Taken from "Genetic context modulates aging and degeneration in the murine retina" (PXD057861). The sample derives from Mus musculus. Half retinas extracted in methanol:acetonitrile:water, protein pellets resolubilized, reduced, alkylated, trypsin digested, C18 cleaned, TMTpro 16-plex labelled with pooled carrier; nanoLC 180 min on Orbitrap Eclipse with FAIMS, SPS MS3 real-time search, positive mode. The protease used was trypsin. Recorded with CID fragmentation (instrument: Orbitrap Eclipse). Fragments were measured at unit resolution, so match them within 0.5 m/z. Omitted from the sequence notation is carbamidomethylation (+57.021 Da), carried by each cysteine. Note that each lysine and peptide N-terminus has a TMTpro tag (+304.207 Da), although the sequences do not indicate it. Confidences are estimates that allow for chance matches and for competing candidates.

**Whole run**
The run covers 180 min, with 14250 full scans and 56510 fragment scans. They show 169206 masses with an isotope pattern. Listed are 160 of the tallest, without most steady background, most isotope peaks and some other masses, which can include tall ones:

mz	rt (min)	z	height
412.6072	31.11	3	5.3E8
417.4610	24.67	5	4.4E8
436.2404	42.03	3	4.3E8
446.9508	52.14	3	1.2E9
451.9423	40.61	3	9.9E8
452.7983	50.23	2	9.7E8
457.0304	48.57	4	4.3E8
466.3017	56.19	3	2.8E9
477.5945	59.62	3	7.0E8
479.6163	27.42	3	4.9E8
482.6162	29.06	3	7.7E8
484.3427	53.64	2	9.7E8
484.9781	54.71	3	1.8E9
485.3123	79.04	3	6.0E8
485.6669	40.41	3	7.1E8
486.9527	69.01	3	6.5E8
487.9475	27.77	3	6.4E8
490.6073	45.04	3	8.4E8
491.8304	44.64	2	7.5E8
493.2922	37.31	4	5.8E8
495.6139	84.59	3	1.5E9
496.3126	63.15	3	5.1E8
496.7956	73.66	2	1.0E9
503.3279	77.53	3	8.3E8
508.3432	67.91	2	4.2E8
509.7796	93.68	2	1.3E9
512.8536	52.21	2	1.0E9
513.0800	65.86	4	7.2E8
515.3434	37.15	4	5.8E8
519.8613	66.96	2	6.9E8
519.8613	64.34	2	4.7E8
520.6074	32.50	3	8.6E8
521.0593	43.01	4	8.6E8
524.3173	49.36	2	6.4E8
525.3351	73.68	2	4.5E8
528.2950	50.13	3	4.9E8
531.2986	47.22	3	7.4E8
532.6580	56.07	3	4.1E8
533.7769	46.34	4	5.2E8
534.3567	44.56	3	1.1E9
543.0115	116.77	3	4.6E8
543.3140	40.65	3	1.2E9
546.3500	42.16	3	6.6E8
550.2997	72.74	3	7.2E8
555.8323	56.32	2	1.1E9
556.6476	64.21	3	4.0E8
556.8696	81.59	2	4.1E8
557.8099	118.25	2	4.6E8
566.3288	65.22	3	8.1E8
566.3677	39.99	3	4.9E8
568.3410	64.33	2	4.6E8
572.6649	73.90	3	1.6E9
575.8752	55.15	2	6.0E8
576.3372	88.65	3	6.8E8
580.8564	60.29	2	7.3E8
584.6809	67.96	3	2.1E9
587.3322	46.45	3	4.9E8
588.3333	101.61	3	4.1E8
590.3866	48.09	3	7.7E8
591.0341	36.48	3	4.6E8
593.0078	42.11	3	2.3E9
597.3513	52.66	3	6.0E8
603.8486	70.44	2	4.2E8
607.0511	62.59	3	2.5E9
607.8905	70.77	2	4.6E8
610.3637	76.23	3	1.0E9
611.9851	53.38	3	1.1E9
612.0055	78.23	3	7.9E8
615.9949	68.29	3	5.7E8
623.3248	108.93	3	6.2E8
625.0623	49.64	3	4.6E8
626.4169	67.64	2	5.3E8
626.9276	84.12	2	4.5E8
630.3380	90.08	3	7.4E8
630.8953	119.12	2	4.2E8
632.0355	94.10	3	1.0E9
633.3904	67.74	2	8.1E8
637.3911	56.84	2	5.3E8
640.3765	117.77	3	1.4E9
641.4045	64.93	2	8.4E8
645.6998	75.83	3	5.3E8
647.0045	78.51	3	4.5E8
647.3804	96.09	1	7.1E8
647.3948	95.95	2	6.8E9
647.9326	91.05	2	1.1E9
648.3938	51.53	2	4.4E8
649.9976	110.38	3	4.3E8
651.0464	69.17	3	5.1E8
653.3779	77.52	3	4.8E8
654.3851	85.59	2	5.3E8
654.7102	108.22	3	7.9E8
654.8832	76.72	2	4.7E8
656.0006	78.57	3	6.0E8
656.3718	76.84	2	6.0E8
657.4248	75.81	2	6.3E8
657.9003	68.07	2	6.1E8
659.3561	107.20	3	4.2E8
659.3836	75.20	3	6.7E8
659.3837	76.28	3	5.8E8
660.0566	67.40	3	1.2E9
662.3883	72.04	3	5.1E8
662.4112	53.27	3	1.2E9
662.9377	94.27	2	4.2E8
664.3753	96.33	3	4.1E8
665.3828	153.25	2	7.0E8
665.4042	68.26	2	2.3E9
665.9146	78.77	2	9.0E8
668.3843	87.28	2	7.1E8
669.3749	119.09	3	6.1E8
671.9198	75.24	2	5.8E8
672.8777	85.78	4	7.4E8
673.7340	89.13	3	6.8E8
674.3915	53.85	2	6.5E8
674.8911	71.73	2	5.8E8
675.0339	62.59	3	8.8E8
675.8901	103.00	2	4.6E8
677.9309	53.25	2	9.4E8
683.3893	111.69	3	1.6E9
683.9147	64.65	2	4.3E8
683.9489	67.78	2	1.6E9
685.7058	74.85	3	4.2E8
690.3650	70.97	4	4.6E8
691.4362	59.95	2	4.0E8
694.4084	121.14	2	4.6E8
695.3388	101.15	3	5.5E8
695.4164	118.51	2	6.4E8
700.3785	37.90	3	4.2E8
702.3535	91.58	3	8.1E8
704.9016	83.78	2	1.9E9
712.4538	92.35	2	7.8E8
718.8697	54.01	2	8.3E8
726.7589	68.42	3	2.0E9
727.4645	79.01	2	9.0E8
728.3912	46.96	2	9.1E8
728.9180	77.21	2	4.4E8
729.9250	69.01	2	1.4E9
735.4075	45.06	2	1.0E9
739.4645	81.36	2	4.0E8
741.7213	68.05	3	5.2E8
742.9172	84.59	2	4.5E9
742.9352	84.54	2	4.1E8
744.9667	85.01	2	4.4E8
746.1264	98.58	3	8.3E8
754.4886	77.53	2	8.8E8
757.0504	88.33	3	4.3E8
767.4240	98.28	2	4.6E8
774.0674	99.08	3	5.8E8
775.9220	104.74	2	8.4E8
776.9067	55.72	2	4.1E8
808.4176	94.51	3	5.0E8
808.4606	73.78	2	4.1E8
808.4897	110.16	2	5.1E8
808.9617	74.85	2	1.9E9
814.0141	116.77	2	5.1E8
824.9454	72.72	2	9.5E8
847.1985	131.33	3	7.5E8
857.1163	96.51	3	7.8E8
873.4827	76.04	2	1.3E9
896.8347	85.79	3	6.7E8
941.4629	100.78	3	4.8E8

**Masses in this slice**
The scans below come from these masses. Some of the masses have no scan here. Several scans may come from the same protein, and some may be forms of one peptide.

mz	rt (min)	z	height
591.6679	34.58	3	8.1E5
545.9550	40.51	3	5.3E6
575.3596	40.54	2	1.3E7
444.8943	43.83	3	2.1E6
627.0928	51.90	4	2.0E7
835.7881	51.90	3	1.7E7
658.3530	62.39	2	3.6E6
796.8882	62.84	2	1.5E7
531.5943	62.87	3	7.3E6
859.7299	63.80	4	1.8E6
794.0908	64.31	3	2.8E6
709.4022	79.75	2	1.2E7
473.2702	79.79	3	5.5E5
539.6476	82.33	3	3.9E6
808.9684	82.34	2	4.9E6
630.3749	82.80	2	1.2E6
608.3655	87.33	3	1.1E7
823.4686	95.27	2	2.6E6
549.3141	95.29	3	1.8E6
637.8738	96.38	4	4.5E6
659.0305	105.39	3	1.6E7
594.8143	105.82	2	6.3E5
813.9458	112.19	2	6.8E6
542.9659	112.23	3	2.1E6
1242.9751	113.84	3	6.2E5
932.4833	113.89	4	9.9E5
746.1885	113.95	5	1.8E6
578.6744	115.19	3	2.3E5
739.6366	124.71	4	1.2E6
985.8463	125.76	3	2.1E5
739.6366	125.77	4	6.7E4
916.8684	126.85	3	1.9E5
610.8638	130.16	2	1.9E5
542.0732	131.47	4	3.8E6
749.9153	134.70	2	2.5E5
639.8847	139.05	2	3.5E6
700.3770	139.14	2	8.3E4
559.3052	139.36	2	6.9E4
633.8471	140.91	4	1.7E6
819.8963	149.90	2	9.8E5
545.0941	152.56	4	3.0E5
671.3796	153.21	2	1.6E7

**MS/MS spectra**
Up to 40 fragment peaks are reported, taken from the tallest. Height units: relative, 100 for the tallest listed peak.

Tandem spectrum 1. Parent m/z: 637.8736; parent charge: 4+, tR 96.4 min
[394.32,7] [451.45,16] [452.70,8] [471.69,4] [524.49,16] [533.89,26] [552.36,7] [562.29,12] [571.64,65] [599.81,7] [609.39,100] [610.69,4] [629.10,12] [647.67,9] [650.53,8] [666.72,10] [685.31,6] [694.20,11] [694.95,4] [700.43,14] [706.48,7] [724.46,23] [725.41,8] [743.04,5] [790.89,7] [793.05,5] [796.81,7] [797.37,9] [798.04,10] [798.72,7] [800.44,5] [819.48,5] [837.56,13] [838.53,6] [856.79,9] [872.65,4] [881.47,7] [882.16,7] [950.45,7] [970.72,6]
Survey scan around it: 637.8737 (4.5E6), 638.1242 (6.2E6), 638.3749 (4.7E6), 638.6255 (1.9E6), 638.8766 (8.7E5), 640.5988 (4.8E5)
Top hit: not identified

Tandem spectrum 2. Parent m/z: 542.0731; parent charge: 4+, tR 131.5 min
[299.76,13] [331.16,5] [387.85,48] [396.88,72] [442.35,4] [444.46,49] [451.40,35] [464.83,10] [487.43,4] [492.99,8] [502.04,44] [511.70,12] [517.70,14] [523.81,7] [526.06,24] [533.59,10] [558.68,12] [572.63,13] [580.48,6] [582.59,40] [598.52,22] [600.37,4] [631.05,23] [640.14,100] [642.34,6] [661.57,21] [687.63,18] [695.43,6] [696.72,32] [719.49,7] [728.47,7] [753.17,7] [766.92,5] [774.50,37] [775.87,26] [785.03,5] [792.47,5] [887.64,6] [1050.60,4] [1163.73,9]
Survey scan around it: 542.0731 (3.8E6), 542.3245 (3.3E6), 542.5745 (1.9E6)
Top hit: LDQLIYIPLPDEK, secure
Source protein: Transitional endoplasmic reticulum ATPase (Vcp, Q01853)
Fragment annotation: [(387.85, "b4(2+)"), (396.88, "y4(2+)"), (444.46, "b5(2+)"), (451.40, "y1"), (492.99, "y6-H2O(2+)"), (502.04, "y6(2+)"), (526.06, "b6(2+)"), (533.59, "b2"), (558.68, "y7(2+)"), (580.48, "y2"), (582.59, "b7(2+)"), (631.05, "b8(2+) or y8-H2O(2+)"), (640.14, "y8(2+)"), (661.57, "b3"), (687.63, "b9(2+) or y9-H2O(2+)"), (695.43, "y3"), (696.72, "y9(2+)"), (753.17, "y10(2+)"), (774.50, "b4"), (792.47, "y4"), (887.64, "b5"), (1050.60, "b6"), (1163.73, "b7")]

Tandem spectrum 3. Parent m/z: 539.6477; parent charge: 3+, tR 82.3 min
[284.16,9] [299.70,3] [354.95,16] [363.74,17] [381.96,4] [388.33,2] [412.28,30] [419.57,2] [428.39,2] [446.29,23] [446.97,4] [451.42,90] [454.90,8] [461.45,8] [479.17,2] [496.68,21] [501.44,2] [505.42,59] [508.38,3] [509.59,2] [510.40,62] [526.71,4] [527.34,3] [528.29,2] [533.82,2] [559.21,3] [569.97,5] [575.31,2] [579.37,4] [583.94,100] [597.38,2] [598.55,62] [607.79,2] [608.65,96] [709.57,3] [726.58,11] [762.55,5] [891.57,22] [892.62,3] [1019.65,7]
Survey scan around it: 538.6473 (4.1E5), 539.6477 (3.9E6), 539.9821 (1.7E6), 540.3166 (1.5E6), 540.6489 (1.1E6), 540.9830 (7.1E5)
Top hit: GVFPGEQFK, secure
Source protein: 1-acyl-sn-glycerol-3-phosphate acyltransferase gamma (Agpat3, Q9D517)
Fragment annotation: [(354.95, "y3-H2O(2+)"), (363.74, "y3(2+)"), (381.96, "b5(2+)"), (428.39, "y4(2+)"), (446.29, "b6(2+)"), (451.42, "y1"), (461.45, "b2"), (496.68, "y6-H2O(2+)"), (505.42, "y6(2+)"), (510.40, "b7(2+)"), (569.97, "y7-H2O(2+)"), (583.94, "b8(2+)"), (598.55, "y2"), (608.65, "b3"), (709.57, "y3-NH3"), (726.58, "y3"), (762.55, "b5"), (891.57, "b6"), (892.62, "b6 iso1"), (1019.65, "b7")]

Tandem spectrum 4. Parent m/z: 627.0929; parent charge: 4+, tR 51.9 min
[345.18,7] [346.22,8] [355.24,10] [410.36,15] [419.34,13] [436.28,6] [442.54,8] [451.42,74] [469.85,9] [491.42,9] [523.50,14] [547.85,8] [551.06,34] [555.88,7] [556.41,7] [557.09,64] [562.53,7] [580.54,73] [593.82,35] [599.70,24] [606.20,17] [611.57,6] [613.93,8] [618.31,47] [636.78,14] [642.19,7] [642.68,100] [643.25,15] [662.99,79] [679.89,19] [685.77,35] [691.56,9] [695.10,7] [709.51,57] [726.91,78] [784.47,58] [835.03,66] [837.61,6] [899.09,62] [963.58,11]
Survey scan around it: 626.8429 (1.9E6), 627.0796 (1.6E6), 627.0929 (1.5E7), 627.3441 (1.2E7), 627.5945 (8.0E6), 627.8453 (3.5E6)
Top hit: DKEETIQDTQEEK, secure
Source protein: Band 4.1-like protein 2 (Epb41l2, O70318)
Fragment annotation: [(355.24, "y3(2+)"), (419.34, "y4(2+)"), (451.42, "y1"), (469.85, "y5(2+)"), (491.42, "b3(2+)"), (555.88, "b4(2+)"), (562.53, "y2-H2O"), (580.54, "y2"), (662.99, "b6(2+)"), (691.56, "y3-H2O"), (709.51, "y3"), (726.91, "b7(2+)"), (784.47, "b8(2+)"), (835.03, "b9(2+)"), (837.61, "y4"), (899.09, "b10(2+)"), (963.58, "b11(2+) or b3-H2O")]

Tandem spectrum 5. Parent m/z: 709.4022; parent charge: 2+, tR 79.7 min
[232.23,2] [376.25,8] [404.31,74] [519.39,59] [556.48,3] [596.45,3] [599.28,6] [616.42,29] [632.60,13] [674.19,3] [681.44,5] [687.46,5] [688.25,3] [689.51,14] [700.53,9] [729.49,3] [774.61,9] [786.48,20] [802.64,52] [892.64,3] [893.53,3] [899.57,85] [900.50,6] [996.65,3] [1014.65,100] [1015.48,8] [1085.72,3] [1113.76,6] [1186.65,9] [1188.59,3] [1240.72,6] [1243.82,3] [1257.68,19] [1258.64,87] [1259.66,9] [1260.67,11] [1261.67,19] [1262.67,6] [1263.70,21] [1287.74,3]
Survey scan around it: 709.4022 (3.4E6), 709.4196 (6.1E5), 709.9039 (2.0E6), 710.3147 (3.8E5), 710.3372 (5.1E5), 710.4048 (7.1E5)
Top hit: VDIGIPDATGR, secure
Source protein: Transitional endoplasmic reticulum ATPase (Vcp, Q01853)
Fragment annotation: [(232.23, "y2"), (376.25, "a1"), (404.31, "y4"), (519.39, "b2 or y5"), (599.28, "y6-NH3"), (616.42, "y6"), (632.60, "b3"), (689.51, "b4"), (700.53, "parent-H2O(2+)"), (729.49, "y7"), (774.61, "a5"), (786.48, "y8"), (802.64, "b5"), (899.57, "y9"), (900.50, "y9 iso1"), (1014.65, "y10 or b7"), (1085.72, "b8"), (1186.65, "b9"), (1243.82, "b10")]

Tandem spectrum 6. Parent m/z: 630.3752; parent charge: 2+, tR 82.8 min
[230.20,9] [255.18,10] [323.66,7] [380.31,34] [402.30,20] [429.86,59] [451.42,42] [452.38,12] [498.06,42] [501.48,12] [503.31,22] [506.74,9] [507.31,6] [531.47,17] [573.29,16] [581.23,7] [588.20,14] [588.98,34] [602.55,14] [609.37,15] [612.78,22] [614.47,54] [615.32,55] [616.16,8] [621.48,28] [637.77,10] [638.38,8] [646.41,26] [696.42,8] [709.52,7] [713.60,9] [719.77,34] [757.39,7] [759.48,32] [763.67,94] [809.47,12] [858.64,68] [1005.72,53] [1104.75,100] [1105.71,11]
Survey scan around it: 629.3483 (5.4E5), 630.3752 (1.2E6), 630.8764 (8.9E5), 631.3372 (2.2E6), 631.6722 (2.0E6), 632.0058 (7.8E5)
Top hit: unknown

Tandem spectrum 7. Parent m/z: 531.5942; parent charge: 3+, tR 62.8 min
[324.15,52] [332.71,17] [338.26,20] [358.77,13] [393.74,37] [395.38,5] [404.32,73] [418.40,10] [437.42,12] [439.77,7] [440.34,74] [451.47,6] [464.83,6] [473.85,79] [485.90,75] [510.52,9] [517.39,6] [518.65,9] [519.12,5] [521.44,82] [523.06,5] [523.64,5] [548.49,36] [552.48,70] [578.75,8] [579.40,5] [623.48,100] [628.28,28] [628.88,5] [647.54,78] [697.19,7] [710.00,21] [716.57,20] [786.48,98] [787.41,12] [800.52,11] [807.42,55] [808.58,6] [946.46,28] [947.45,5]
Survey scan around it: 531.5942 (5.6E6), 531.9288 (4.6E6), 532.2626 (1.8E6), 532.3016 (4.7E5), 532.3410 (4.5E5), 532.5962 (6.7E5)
Top hit: AGDVCYADVYR, secure
Source protein: Serine/arginine-rich splicing factor 1 (Srsf1, Q6PDM2)
Fragment annotation: [(338.26, "y2"), (393.74, "y6(2+)"), (395.38, "b5-H2O(2+)"), (404.32, "b5(2+)"), (437.42, "y3"), (464.83, "y7-H2O(2+)"), (473.85, "y7(2+)"), (485.90, "b6(2+)"), (521.44, "b7(2+)"), (523.64, "y8(2+)"), (548.49, "b3"), (552.48, "y4"), (623.48, "y5"), (628.28, "b9(2+)"), (647.54, "b4"), (710.00, "b10(2+)"), (786.48, "y6"), (787.41, "y6 iso1"), (807.42, "b5"), (808.58, "b5 iso1"), (946.46, "y7"), (947.45, "y7 iso1")]

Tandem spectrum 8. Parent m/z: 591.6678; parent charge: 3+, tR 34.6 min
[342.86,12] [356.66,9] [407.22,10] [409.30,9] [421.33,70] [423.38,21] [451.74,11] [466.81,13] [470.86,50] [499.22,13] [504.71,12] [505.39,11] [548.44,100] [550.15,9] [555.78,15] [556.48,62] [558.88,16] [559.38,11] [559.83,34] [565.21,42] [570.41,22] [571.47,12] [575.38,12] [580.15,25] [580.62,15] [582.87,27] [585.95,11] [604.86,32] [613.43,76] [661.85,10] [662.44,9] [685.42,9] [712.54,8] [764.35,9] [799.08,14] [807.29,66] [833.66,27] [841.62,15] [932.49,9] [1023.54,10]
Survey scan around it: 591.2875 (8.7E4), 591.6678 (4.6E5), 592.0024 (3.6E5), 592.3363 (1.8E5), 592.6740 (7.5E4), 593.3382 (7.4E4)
Top hit: VNGHEVGNNPK, secure
Source protein: Protein PALS2 (Pals2, Q9JLB0)
Fragment annotation: [(421.33, "b5(2+)"), (466.81, "y6(2+)"), (470.86, "b6(2+)"), (548.44, "y2"), (556.48, "b8(2+)"), (575.38, "b3"), (585.95, "parent-H2O(3+)"), (613.43, "b9(2+)"), (661.85, "b10(2+)"), (662.44, "y3"), (685.42, "y10(2+)"), (712.54, "b4"), (833.66, "y5"), (841.62, "b5"), (932.49, "y6")]

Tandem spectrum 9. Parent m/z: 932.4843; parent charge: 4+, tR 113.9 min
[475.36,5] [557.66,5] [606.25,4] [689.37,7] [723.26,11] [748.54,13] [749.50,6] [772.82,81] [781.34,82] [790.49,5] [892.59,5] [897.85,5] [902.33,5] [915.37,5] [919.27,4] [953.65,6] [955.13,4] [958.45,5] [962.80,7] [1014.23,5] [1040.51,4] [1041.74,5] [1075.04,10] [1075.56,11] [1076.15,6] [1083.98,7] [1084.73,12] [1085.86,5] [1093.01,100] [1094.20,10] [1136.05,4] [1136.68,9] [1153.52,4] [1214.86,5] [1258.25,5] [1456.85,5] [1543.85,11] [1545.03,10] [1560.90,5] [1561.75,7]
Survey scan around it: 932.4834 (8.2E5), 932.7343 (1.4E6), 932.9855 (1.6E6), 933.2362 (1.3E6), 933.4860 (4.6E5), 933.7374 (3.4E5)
Top hit: SLDGAPIGVVDQSPPGEGSVPGPGVISYTTIQDGR, probable
Source protein: Band 4.1-like protein 2 (Epb41l2, O70318)
Fragment annotation: [(475.36, "y4"), (689.37, "y6"), (748.54, "b5"), (749.50, "b5 iso1"), (772.82, "b13(2+)"), (781.34, "y15(2+)"), (790.49, "y7"), (962.80, "b17(2+)"), (1040.51, "y9"), (1075.04, "b20-H2O(2+)"), (1093.01, "y22(2+)"), (1136.05, "y23(2+)"), (1153.52, "y10"), (1456.85, "b12"), (1543.85, "b13"), (1545.03, "b13 iso1"), (1560.90, "y15")]

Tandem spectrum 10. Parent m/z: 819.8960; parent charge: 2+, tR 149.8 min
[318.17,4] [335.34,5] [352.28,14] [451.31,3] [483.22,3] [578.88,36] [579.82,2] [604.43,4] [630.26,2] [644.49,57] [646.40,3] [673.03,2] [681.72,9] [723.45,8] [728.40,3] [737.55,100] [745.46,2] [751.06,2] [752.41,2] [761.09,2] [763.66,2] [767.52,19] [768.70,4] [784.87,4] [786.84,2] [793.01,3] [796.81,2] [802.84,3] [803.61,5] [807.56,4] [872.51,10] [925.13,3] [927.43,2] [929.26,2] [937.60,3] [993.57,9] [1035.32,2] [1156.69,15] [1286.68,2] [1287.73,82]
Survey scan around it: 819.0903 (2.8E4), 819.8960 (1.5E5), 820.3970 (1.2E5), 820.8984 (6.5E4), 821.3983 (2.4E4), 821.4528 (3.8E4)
Top hit: LADYPEYMWF, secure
Source protein: 1-acyl-sn-glycerol-3-phosphate acyltransferase gamma (Agpat3, Q9D517)
Fragment annotation: [(352.28, "y2"), (483.22, "y3"), (604.43, "b3"), (646.40, "y4"), (767.52, "b4"), (768.70, "b4 iso1"), (872.51, "y6"), (993.57, "b6"), (1156.69, "b7"), (1287.73, "b8")]

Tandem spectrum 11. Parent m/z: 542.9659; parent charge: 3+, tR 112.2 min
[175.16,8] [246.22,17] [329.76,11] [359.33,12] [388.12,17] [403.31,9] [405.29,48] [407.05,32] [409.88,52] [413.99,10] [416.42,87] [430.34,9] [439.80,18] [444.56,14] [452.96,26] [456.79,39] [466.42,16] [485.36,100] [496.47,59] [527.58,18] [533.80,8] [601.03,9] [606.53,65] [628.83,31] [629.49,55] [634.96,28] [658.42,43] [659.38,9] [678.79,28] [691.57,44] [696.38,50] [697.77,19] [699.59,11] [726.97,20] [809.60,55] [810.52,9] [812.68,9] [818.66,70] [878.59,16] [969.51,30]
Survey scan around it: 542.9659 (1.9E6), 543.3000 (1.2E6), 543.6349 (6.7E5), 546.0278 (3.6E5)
Top hit: YDLLCLEGLAR, secure
Source protein: Phenylalanine--tRNA ligase beta subunit (Farsb, Q9WUA2)
Fragment annotation: [(175.16, "y1"), (246.22, "y2"), (329.76, "y6(2+)"), (359.33, "y3"), (409.88, "y7(2+)"), (416.42, "y4"), (466.42, "y8(2+)"), (485.36, "b5(2+)"), (606.53, "b7(2+)"), (634.96, "b8(2+)"), (658.42, "y6"), (659.38, "y6 iso1"), (691.57, "b9(2+)"), (696.38, "b3"), (726.97, "b10(2+)"), (809.60, "b4"), (810.52, "b4 iso1"), (818.66, "y7"), (969.51, "b5")]

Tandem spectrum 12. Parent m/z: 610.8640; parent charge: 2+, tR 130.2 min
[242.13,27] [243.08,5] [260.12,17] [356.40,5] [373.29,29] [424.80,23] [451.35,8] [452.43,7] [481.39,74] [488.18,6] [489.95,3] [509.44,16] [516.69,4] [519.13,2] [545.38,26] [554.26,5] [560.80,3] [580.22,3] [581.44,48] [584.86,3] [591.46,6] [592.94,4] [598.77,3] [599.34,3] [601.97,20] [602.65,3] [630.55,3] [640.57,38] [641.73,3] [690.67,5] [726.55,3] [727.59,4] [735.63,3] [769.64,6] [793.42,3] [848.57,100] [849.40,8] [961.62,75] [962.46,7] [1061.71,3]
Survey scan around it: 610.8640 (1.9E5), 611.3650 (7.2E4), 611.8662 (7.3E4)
Top hit: FEPGILQL, secure
Source protein: Prostaglandin reductase 2 (Ptgr2, Q8VDQ1)
Fragment annotation: [(242.13, "y2-H2O"), (260.12, "y2"), (356.40, "y3-NH3"), (373.29, "y3"), (581.44, "b2"), (601.97, "parent-H2O(2+)"), (640.57, "y6"), (641.73, "y6 iso1"), (735.63, "b4"), (769.64, "y7"), (848.57, "b5"), (849.40, "b5 iso1"), (961.62, "b6"), (962.46, "b6 iso1"), (1061.71, "a7")]

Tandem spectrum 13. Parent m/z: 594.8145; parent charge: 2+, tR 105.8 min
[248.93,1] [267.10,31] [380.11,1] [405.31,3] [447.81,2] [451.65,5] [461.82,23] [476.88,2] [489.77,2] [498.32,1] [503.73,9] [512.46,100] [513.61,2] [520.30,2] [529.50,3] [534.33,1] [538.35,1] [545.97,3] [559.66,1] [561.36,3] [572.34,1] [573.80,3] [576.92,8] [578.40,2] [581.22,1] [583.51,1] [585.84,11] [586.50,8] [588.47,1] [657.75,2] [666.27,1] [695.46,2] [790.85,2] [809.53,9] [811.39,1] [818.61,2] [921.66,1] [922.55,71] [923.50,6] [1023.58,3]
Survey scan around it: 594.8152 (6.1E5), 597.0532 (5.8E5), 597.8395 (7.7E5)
Top hit: FNENITF, probable
Source protein: Uncharacterized protein KIAA0513 (Kiaa0513, Q8R0A7)
Fragment annotation: [(267.10, "y2"), (585.84, "parent-H2O(2+)"), (809.53, "b4"), (922.55, "b5"), (923.50, "b5 iso1"), (1023.58, "b6")]

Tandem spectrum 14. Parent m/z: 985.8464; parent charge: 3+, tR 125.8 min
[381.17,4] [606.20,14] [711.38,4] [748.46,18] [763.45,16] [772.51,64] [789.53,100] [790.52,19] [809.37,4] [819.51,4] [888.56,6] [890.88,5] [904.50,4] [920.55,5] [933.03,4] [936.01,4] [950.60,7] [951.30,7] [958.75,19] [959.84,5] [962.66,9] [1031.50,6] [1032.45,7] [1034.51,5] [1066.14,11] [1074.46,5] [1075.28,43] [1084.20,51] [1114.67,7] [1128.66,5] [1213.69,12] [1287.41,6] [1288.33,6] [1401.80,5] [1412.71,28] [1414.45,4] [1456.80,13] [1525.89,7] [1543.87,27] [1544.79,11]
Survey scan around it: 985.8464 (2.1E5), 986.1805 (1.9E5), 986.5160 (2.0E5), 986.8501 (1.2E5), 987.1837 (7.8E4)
Against scan 9, this peptide measures about 771.39 Da lighter. The peaks in common include scan 9's b5, b12, b13 and b17(2+). Moved by the same mass: scan 9's y15 to 789.53 (y8 here).
Top hit: SLDGAPIGVVDQSPPGEGSVPGPGVISY, probable
Source protein: Band 4.1-like protein 2 (Epb41l2, O70318)
Fragment annotation: [(748.46, "b5"), (772.51, "b13(2+) or y8-NH3"), (789.53, "y8"), (790.52, "y8 iso1"), (888.56, "y9"), (958.75, "b7"), (959.84, "b7 iso1"), (962.66, "b17(2+)"), (1032.45, "y11"), (1034.51, "b19(2+)"), (1075.28, "b20-H2O(2+)"), (1084.20, "b20(2+)"), (1114.67, "b9"), (1213.69, "b10"), (1412.71, "y15"), (1456.80, "b12"), (1525.89, "b13-H2O"), (1543.87, "b13"), (1544.79, "b13 iso1")]

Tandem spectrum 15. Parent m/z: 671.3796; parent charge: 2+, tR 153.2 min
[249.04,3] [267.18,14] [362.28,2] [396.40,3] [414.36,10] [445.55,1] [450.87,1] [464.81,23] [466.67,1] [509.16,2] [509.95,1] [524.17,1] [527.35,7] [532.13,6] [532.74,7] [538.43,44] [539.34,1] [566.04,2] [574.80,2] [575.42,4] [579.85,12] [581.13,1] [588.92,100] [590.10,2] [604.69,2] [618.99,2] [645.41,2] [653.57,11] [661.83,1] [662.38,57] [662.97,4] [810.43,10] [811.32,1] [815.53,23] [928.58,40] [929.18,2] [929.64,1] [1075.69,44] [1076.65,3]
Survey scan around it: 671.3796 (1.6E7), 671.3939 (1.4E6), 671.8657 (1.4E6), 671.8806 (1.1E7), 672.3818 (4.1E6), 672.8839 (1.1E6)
Top hit: NLPWLFTF, secure
Source protein: Band 4.1-like protein 2 (Epb41l2, O70318)
Fragment annotation: [(249.04, "y2-H2O"), (267.18, "y2"), (414.36, "y3"), (527.35, "y4"), (662.38, "parent-H2O(2+)"), (810.43, "y6"), (811.32, "y6 iso1"), (815.53, "b4"), (928.58, "b5"), (1075.69, "b6"), (1076.65, "b6 iso1")]

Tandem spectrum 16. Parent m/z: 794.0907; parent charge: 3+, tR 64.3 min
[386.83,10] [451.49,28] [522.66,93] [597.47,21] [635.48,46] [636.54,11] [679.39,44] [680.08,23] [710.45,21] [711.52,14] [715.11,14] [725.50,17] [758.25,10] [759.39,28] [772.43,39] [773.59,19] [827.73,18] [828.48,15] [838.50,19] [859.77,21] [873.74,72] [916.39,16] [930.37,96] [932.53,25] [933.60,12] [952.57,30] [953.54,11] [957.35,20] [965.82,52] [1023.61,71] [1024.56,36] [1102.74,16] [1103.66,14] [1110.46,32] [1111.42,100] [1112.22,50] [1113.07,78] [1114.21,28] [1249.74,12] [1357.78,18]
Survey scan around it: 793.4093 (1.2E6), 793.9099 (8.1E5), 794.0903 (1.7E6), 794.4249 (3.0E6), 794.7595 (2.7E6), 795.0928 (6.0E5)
Top hit: YEIQNAPEQACHLAK, secure
Source protein: 14-3-3 protein gamma (Ywhag, P61982)
Fragment annotation: [(386.83, "y4(2+)"), (451.49, "y1"), (597.47, "b2"), (635.48, "y3"), (636.54, "y3 iso1"), (679.39, "y9(2+)"), (710.45, "b3"), (715.11, "y10(2+)"), (838.50, "b4"), (873.74, "b12(2+)"), (930.37, "b13(2+)"), (932.53, "y5"), (933.60, "y5 iso1"), (952.57, "b5"), (953.54, "b5 iso1"), (965.82, "b14(2+)"), (1023.61, "b6"), (1024.56, "b6 iso1"), (1249.74, "b8"), (1357.78, "y9")]

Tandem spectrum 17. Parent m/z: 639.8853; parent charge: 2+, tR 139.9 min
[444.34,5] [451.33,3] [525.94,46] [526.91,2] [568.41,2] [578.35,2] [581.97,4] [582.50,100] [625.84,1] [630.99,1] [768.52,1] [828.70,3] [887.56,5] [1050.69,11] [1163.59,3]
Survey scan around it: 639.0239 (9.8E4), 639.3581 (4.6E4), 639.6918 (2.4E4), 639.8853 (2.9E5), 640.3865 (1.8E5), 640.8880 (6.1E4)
Against scan 2, the neutral mass is about 886.51 Da lighter. Recurring here: scan 2's b5, b6 and b7.
Top hit: LDQLIYIP, probable
Source protein: Transitional endoplasmic reticulum ATPase (Vcp, Q01853)
Fragment annotation: [(887.56, "b5"), (1050.69, "b6"), (1163.59, "b7")]

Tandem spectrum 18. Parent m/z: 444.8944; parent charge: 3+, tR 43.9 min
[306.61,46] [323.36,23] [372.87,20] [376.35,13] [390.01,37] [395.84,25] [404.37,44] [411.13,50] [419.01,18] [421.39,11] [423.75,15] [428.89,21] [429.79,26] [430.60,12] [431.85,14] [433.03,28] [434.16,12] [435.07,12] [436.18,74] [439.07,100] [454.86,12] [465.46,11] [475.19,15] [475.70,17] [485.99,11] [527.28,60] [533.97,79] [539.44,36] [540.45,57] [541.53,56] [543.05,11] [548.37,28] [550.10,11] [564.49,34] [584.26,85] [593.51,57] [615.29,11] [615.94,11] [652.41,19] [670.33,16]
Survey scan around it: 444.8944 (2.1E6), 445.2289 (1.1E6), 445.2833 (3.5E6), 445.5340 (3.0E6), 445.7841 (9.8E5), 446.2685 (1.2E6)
Top hit: VCVEHHTF, secure
Source protein: Band 4.1-like protein 2 (Epb41l2, O70318) (or a close relative)
Fragment annotation: [(376.35, "a1 or y6-H2O(2+)"), (404.37, "y3"), (439.07, "parent-H2O(3+)"), (465.46, "y7(2+) or b5(2+)"), (533.97, "b6(2+)"), (564.49, "b2"), (584.26, "b7(2+)"), (670.33, "y5")]

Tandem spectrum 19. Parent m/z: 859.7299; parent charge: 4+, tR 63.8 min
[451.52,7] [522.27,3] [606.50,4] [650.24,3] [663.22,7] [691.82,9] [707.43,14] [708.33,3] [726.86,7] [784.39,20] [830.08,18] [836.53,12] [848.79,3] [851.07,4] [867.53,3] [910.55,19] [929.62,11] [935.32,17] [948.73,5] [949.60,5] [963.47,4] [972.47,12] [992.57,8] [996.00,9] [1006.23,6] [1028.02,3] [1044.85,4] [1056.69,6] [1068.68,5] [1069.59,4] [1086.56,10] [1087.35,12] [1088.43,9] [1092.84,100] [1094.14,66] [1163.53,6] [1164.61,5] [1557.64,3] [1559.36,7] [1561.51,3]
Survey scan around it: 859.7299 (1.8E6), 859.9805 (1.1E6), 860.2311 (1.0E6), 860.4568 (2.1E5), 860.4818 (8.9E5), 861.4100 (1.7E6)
Against scan 4, the neutral mass is about 930.55 Da heavier. Recurring here: that scan's b6(2+), b7(2+), b8(2+) and y1. Moved by the same mass, divided by the ion's charge: scan 4's y5(2+) to 935.32 (y12(2+) here).
Top hit: DKEETIQDTQEEKLEGGAAK, secure
Source protein: Band 4.1-like protein 2 (Epb41l2, O70318)
Fragment annotation: [(451.52, "y1"), (522.27, "y2"), (606.50, "b5(2+)"), (663.22, "b6(2+)"), (691.82, "y8(2+)"), (707.43, "y5"), (708.33, "y5 iso1"), (726.86, "b7(2+)"), (784.39, "b8(2+)"), (830.08, "b13(3+)"), (836.53, "y6"), (910.55, "b15(3+)"), (929.62, "b16(3+)"), (935.32, "y12(2+)"), (948.73, "b17(3+)"), (949.60, "y7"), (972.47, "b18(3+)"), (992.57, "y13(2+)"), (996.00, "b19(3+)"), (1028.02, "b12(2+)"), (1056.69, "y14(2+)"), (1092.84, "b4-H2O"), (1163.53, "y16(2+)")]

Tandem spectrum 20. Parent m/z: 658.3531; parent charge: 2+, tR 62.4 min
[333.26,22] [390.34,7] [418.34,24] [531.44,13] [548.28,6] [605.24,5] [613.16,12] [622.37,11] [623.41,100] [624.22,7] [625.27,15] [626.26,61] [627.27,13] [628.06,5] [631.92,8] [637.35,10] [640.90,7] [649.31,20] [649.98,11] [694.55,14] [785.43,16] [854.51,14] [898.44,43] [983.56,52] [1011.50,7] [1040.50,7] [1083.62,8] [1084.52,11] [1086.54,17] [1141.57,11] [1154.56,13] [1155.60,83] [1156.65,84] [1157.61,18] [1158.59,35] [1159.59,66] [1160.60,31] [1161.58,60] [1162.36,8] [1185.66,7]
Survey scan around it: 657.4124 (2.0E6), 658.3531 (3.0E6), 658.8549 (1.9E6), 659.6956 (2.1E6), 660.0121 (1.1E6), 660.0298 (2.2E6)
Top hit: LLYCEGTR, secure
Source protein: 1-acyl-sn-glycerol-3-phosphate acyltransferase gamma (Agpat3, Q9D517)
Fragment annotation: [(333.26, "y3"), (390.34, "a1"), (418.34, "b1"), (531.44, "b2"), (605.24, "y5-NH3"), (622.37, "y5"), (649.31, "parent-H2O(2+)"), (694.55, "b3"), (785.43, "y6"), (854.51, "b4"), (898.44, "y7"), (983.56, "b5"), (1040.50, "b6"), (1141.57, "b7")]

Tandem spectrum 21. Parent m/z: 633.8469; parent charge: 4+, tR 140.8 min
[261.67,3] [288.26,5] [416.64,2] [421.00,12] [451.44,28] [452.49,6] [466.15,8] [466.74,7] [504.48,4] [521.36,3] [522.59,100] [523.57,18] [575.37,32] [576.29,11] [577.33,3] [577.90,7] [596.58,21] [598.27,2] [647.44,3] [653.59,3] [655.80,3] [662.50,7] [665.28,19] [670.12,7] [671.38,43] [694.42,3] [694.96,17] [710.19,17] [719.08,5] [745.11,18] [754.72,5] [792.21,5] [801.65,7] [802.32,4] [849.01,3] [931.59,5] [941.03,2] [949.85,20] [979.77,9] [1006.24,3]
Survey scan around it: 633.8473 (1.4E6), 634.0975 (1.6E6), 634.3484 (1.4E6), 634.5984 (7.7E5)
Top hit: QAAPCVLFFDELDSIAK, secure
Source protein: Transitional endoplasmic reticulum ATPase (Vcp, Q01853)
Fragment annotation: [(451.44, "y1"), (452.49, "y1 iso1"), (522.59, "y2"), (523.57, "y2 iso1"), (575.37, "b3"), (576.29, "b3 iso1"), (596.58, "b8(2+)"), (670.12, "b9(2+)"), (671.38, "y9(2+)"), (745.11, "y10(2+)"), (792.21, "b11(2+)"), (801.65, "y11(2+)"), (931.59, "b6"), (949.85, "b14(2+)"), (979.77, "y14(2+)")]

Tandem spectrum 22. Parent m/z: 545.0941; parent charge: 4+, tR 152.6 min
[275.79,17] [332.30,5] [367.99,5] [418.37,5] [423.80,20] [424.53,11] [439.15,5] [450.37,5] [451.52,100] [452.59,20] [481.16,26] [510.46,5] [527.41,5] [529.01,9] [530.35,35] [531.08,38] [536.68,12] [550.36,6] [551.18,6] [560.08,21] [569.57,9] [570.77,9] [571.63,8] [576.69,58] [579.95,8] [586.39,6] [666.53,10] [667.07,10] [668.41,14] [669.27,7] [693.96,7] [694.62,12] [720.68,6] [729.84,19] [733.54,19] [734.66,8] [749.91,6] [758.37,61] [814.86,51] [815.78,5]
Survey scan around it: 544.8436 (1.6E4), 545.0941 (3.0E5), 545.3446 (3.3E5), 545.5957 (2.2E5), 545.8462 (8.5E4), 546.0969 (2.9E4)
Top hit: IPAFLNVVDIAGLVK, secure
Source protein: Obg-like ATPase 1 (Ola1, Q9CZ30)
Fragment annotation: [(275.79, "y2(2+)"), (332.30, "y3(2+)"), (418.37, "b1"), (451.52, "y1"), (452.59, "y1 iso1"), (510.46, "y7(2+)"), (530.35, "b7(2+)"), (550.36, "y2"), (560.08, "y8(2+)"), (579.95, "b8(2+)"), (586.39, "b3"), (666.53, "y10(2+)"), (693.96, "b10(2+)"), (729.84, "b11(2+)"), (733.54, "b4"), (734.66, "b4 iso1"), (758.37, "b12(2+)"), (814.86, "b13(2+)")]

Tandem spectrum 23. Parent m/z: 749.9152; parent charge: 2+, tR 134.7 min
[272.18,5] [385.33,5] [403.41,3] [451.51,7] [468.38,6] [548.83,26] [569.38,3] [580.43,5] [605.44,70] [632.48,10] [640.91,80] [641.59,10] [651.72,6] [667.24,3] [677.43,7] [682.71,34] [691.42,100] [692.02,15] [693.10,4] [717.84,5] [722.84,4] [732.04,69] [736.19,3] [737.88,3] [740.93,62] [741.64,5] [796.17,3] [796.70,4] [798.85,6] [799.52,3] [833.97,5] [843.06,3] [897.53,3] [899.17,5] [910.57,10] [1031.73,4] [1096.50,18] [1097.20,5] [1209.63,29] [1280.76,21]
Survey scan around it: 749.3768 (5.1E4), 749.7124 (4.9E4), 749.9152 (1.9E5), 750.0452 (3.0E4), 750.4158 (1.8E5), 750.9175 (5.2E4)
Top hit: YTLNNWLATV, secure
Source protein: Mitochondrial import receptor subunit TOM40 homolog (Tomm40, Q9QYA2)
Fragment annotation: [(272.18, "y3-H2O"), (385.33, "y4-H2O"), (403.41, "y4"), (468.38, "b1"), (569.38, "b2"), (682.71, "b3"), (740.93, "parent-H2O(2+)"), (796.70, "b4"), (799.52, "y7-H2O"), (910.57, "b5"), (1031.73, "y9"), (1096.50, "b6"), (1209.63, "b7"), (1280.76, "b8")]

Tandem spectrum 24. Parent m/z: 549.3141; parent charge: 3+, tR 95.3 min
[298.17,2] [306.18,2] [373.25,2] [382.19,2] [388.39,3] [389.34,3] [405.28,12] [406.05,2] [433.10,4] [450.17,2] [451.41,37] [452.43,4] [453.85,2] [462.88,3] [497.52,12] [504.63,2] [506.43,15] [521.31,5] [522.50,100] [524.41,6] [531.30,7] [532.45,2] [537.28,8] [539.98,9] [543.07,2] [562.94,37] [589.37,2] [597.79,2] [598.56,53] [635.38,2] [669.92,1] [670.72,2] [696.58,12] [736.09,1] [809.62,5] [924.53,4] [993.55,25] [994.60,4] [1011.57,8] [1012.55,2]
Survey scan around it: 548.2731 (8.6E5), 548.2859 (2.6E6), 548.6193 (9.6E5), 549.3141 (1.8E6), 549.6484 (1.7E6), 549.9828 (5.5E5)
Against scan 21, this peptide measures about 886.44 Da lighter. Shared peaks include scan 21's y1 and y2. Moved by the same mass, divided by the ion's charge: scan 21's b14(2+) to 506.43 (b6(2+) here).
Top hit: FDELDSIAK, secure
Source protein: Transitional endoplasmic reticulum ATPase (Vcp, Q01853)
Fragment annotation: [(405.28, "b4(2+)"), (451.41, "y1"), (462.88, "b5(2+)"), (497.52, "b6-H2O(2+)"), (506.43, "b6(2+)"), (522.50, "y2"), (562.94, "b7(2+)"), (635.38, "y3"), (696.58, "b3"), (809.62, "b4"), (924.53, "b5"), (993.55, "b6-H2O"), (994.60, "b6-H2O iso1"), (1011.57, "b6"), (1012.55, "b6 iso1")]

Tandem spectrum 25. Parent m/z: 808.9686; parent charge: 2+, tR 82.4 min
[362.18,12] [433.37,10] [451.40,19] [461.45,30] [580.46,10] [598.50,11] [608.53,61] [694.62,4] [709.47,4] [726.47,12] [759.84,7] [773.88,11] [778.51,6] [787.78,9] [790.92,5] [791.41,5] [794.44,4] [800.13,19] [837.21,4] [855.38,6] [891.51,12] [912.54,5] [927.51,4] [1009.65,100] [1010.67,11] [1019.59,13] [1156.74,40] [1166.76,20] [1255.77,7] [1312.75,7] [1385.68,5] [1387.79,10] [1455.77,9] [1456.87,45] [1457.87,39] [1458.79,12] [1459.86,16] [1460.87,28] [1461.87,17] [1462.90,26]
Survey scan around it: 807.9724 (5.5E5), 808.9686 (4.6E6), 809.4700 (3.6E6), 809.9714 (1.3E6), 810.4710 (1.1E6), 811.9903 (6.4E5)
The same neutral mass as scan 3, in a different charge state and at about the same time. Shared peaks include scan 3's b2, b3, b6, b7, y1, y2 and y3.
Top hit: GVFPGEQFK, secure
Source protein: 1-acyl-sn-glycerol-3-phosphate acyltransferase gamma (Agpat3, Q9D517)
Fragment annotation: [(362.18, "b1"), (433.37, "a2 or y1-H2O"), (451.40, "y1"), (461.45, "b2"), (580.46, "a3 or y2-H2O"), (598.50, "y2"), (608.53, "b3"), (709.47, "y3-NH3"), (726.47, "y3"), (800.13, "parent-H2O(2+)"), (855.38, "y4"), (891.51, "b6"), (912.54, "y5"), (1009.65, "y6"), (1010.67, "y6 iso1"), (1019.59, "b7"), (1156.74, "y7"), (1166.76, "b8"), (1255.77, "y8")]

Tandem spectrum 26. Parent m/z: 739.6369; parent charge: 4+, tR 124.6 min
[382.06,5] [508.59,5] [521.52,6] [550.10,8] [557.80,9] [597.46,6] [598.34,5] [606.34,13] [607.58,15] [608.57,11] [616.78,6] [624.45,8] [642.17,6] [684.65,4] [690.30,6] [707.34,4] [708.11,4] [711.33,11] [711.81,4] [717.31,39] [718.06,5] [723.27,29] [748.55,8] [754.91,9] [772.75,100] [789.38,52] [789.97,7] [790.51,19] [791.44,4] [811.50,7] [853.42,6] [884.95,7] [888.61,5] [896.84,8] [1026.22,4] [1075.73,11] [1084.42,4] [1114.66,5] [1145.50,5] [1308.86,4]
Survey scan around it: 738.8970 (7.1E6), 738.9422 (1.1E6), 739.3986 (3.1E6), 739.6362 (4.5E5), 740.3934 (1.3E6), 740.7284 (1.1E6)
The same neutral mass as scan 14, at another charge. Recurring here: scan 14's b5, b9, y8 and y9.
Top hit: SLDGAPIGVVDQSPPGEGSVPGPGVISY, uncertain
Source protein: Band 4.1-like protein 2 (Epb41l2, O70318), if the peptide is right
Fragment annotation: [(382.06, "y3"), (557.80, "b9(2+)"), (607.58, "b10(2+)"), (748.55, "b5"), (772.75, "b13(2+)"), (789.38, "y8"), (888.61, "y9"), (1114.66, "b9")]

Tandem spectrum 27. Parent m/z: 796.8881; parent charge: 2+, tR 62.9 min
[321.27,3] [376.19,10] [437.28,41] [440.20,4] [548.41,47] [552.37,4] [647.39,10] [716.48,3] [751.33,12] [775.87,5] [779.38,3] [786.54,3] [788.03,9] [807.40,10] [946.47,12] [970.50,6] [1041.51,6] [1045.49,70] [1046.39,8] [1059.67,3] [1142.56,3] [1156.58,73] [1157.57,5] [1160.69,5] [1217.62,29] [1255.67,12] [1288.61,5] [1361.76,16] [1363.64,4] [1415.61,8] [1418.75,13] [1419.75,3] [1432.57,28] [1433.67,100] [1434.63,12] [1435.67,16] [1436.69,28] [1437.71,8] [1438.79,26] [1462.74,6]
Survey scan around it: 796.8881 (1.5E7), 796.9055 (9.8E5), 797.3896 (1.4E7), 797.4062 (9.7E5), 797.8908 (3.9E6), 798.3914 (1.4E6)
The same neutral mass as scan 7, in a different charge state and at about the same time. Recurring here: that scan's b3, b4, b5, y3, y4, y6 and y7.
Top hit: AGDVCYADVYR, secure
Source protein: Serine/arginine-rich splicing factor 1 (Srsf1, Q6PDM2)
Fragment annotation: [(321.27, "y2-NH3"), (376.19, "b1"), (437.28, "y3"), (548.41, "b3"), (552.37, "y4"), (647.39, "b4"), (779.38, "a5"), (786.54, "y6"), (788.03, "parent-H2O(2+)"), (807.40, "b5"), (946.47, "y7"), (970.50, "b6"), (1041.51, "b7"), (1045.49, "y8"), (1046.39, "y8 iso1"), (1142.56, "y9-H2O"), (1156.58, "b8"), (1157.57, "b8 iso1"), (1160.69, "y9"), (1217.62, "y10"), (1255.67, "b9"), (1418.75, "b10"), (1419.75, "b10 iso1")]

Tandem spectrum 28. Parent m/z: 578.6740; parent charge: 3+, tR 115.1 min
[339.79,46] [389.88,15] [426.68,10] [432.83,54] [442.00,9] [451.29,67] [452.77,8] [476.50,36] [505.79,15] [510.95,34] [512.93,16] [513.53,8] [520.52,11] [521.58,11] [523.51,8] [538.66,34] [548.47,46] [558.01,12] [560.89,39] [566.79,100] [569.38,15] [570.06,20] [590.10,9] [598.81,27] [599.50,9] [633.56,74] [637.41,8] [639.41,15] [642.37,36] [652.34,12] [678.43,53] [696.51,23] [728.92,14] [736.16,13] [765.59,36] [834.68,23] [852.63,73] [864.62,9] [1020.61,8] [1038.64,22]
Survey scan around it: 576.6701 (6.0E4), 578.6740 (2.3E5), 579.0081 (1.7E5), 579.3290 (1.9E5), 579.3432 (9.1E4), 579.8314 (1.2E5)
Top hit: LSFLSWGTSK, secure
Source protein: Rhophilin-2 (Rhpn2, Q8BWR8)
Fragment annotation: [(426.68, "b5(2+)"), (442.00, "y5(2+)"), (451.29, "y1"), (510.95, "b6-H2O(2+)"), (538.66, "y2"), (548.47, "b7(2+)"), (590.10, "b8-H2O(2+)"), (598.81, "b8(2+)"), (633.56, "b9-H2O(2+)"), (639.41, "y3"), (642.37, "b9(2+)"), (652.34, "b3"), (696.51, "y4"), (765.59, "b4"), (834.68, "b5-H2O"), (852.63, "b5"), (864.62, "y5-H2O"), (1020.61, "b6-H2O"), (1038.64, "b6")]

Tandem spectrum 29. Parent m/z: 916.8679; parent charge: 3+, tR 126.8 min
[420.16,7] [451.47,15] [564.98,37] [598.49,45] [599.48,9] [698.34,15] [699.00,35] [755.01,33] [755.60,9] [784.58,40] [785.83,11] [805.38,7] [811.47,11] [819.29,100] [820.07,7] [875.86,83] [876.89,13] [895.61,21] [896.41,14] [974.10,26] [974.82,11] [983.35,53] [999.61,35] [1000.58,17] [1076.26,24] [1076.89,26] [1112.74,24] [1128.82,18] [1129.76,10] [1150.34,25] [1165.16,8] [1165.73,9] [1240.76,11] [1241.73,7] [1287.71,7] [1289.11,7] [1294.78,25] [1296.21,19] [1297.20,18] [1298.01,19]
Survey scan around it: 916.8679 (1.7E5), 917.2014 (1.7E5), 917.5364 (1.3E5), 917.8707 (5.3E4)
Top hit: DKFEPGILQLSQWFK, secure
Source protein: Prostaglandin reductase 2 (Ptgr2, Q8VDQ1)
Fragment annotation: [(420.16, "b1"), (451.47, "y1"), (564.98, "b4(2+)"), (598.49, "y2"), (599.48, "y2 iso1"), (698.34, "b7(2+)"), (755.01, "b8(2+)"), (784.58, "y3"), (811.47, "y11(2+)"), (819.29, "b9(2+)"), (875.86, "b10(2+) or y12(2+)"), (895.61, "y4-NH3"), (896.41, "y4-NH3 iso1"), (974.10, "b12-H2O(2+)"), (983.35, "b12(2+)"), (999.61, "y5"), (1000.58, "y5 iso1"), (1076.26, "b13(2+)"), (1112.74, "y6"), (1128.82, "b4"), (1129.76, "b4 iso1"), (1165.16, "y14(2+)"), (1240.76, "y7"), (1241.73, "y7 iso1")]

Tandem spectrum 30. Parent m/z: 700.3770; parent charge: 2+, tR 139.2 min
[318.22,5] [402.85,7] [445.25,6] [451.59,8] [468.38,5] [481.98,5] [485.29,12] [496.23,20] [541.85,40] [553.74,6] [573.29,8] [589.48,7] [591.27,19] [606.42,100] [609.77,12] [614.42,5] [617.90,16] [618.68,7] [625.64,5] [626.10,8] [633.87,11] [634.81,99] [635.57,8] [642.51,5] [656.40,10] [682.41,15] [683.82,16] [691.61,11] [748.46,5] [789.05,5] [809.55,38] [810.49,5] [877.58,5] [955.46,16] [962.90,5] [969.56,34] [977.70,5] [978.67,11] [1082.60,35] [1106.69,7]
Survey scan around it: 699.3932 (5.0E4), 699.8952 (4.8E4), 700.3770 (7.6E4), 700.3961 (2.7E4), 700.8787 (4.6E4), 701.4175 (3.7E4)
Compared with scan 11, this peptide measures about 227.14 Da lighter. Recurring here: that scan's b4 and b5. Moved by the same mass: scan 11's y7 to 591.27 (y5 here).
Top hit: YDLLCLEGL, secure
Source protein: Phenylalanine--tRNA ligase beta subunit (Farsb, Q9WUA2)
Fragment annotation: [(318.22, "y3"), (468.38, "b1"), (573.29, "y5-H2O"), (591.27, "y5"), (691.61, "parent-H2O(2+)"), (809.55, "b4"), (810.49, "b4 iso1"), (969.56, "b5"), (1082.60, "b6")]

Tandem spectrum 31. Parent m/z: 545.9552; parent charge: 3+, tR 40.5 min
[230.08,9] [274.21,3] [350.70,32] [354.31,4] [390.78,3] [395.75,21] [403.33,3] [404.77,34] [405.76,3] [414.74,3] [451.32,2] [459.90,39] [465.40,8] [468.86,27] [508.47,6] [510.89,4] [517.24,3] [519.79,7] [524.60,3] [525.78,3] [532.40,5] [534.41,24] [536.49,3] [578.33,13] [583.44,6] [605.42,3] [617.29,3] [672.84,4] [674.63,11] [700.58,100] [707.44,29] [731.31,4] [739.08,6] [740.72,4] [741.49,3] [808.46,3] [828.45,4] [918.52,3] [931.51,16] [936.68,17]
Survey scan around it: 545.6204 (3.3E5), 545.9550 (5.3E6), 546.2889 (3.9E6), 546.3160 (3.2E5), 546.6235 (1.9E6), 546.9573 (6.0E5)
Top hit: SSVETQPAEEVR, secure
Source protein: Band 4.1-like protein 2 (Epb41l2, O70318)
Fragment annotation: [(274.21, "y2"), (350.70, "y6(2+)"), (403.33, "y3"), (404.77, "b5(2+)"), (414.74, "y7(2+)"), (451.32, "a2"), (459.90, "b6-H2O(2+)"), (465.40, "y8(2+)"), (468.86, "b6(2+)"), (508.47, "b7-H2O(2+)"), (532.40, "y4"), (578.33, "b3"), (700.58, "y6"), (707.44, "b4"), (808.46, "b5"), (828.45, "y7"), (918.52, "b6-H2O"), (936.68, "b6")]

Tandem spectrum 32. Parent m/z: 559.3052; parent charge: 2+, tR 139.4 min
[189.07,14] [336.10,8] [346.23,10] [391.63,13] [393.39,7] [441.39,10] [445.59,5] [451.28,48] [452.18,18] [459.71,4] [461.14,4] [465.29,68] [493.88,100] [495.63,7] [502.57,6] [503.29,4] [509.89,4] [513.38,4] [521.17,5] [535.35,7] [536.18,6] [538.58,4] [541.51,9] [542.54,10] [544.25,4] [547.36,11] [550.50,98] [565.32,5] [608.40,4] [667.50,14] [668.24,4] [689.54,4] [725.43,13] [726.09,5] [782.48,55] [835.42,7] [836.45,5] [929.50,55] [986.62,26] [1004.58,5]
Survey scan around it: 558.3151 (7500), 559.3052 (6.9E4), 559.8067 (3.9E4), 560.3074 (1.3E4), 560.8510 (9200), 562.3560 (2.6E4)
Top hit: FLCGFGL, secure
Source protein: Mitochondrial import receptor subunit TOM40 homolog (Tomm40, Q9QYA2)
Fragment annotation: [(189.07, "y2"), (336.10, "y3"), (393.39, "y4"), (547.36, "b2-H2O"), (550.50, "parent-H2O(2+)"), (565.32, "b2"), (725.43, "b3"), (782.48, "b4"), (929.50, "b5"), (986.62, "b6")]

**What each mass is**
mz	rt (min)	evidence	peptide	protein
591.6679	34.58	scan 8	VNGHEVGNNPK	Pals2
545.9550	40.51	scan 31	SSVETQPAEEVR	Epb41l2
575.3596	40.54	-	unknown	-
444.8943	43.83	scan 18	VCVEHHTF	Epb41l2 (or a close relative)
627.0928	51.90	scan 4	DKEETIQDTQEEK	Epb41l2
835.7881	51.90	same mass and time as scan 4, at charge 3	DKEETIQDTQEEK	Epb41l2
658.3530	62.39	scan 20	LLYCEGTR	Agpat3
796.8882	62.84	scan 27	AGDVCYADVYR	Srsf1
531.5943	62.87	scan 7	AGDVCYADVYR	Srsf1
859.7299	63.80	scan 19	DKEETIQDTQEEKLEGGAAK	Epb41l2
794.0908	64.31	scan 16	YEIQNAPEQACHLAK	Ywhag
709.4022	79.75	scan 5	VDIGIPDATGR	Vcp
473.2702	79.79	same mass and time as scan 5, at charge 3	VDIGIPDATGR	Vcp
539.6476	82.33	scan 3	GVFPGEQFK	Agpat3
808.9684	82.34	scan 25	GVFPGEQFK	Agpat3
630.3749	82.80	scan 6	unknown	-
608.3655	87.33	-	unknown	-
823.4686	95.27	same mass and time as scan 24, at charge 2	FDELDSIAK	Vcp
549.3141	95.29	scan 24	FDELDSIAK	Vcp
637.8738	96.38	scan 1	unknown	-
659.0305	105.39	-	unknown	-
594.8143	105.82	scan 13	FNENITF	Kiaa0513
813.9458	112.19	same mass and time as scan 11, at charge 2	YDLLCLEGLAR	Farsb
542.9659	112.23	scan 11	YDLLCLEGLAR	Farsb
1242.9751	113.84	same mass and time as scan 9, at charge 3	SLDGAPIGVVDQSPPGEGSVPGPGVISYTTIQDGR	Epb41l2
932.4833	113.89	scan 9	SLDGAPIGVVDQSPPGEGSVPGPGVISYTTIQDGR	Epb41l2
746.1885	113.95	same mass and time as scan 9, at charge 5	SLDGAPIGVVDQSPPGEGSVPGPGVISYTTIQDGR	Epb41l2
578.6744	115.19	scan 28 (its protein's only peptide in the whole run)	LSFLSWGTSK	Rhpn2 (rests on one peptide)
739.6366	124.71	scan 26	SLDGAPIGVVDQSPPGEGSVPGPGVISY (uncertain)	Epb41l2, if the peptide is right
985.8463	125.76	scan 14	SLDGAPIGVVDQSPPGEGSVPGPGVISY	Epb41l2
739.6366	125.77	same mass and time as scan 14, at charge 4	SLDGAPIGVVDQSPPGEGSVPGPGVISY	Epb41l2
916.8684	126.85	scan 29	DKFEPGILQLSQWFK	Ptgr2
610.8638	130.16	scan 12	FEPGILQL	Ptgr2
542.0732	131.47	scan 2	LDQLIYIPLPDEK	Vcp
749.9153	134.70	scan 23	YTLNNWLATV	Tomm40
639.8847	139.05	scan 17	LDQLIYIP	Vcp
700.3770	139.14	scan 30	YDLLCLEGL	Farsb
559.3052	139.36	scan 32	FLCGFGL	Tomm40
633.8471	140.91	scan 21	QAAPCVLFFDELDSIAK	Vcp
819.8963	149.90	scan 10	LADYPEYMWF	Agpat3
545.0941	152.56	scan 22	IPAFLNVVDIAGLVK	Ola1
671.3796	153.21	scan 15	NLPWLFTF	Epb41l2

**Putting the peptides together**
- Scans 2, 5, 17, 21 and 24: 5 peptides of Transitional endoplasmic reticulum ATPase (Vcp, Q01853). These scans cover residues 367-377, 568-584 and 639-651 of its 806 residues.
- Scans 3, 10, 20 and 25: 3 peptides of 1-acyl-sn-glycerol-3-phosphate acyltransferase gamma (Agpat3, Q9D517). These scans cover residues 162-179 and 292-300 of its 376 residues.
- Scans 4, 9, 14, 15, 18, 19 and 31: 7 peptides of Band 4.1-like protein 2 (Epb41l2, O70318). These scans cover residues 152-163, 165-184, 278-285, 480-487 and 543-577 of its 988 residues. 1 of the peptides could also come from a close relative. Scan 26 may belong here too.
- Scans 11 and 30: 2 peptides of Phenylalanine--tRNA ligase beta subunit (Farsb, Q9WUA2). These scans cover residues 72-82 of its 589 residues.
- Scans 12 and 29: 2 peptides of Prostaglandin reductase 2 (Ptgr2, Q8VDQ1). These scans cover residues 294-308 of its 351 residues.
- Scans 23 and 32: 2 peptides of Mitochondrial import receptor subunit TOM40 homolog (Tomm40, Q9QYA2). These scans cover residues 254-263 and 352-358 of its 361 residues.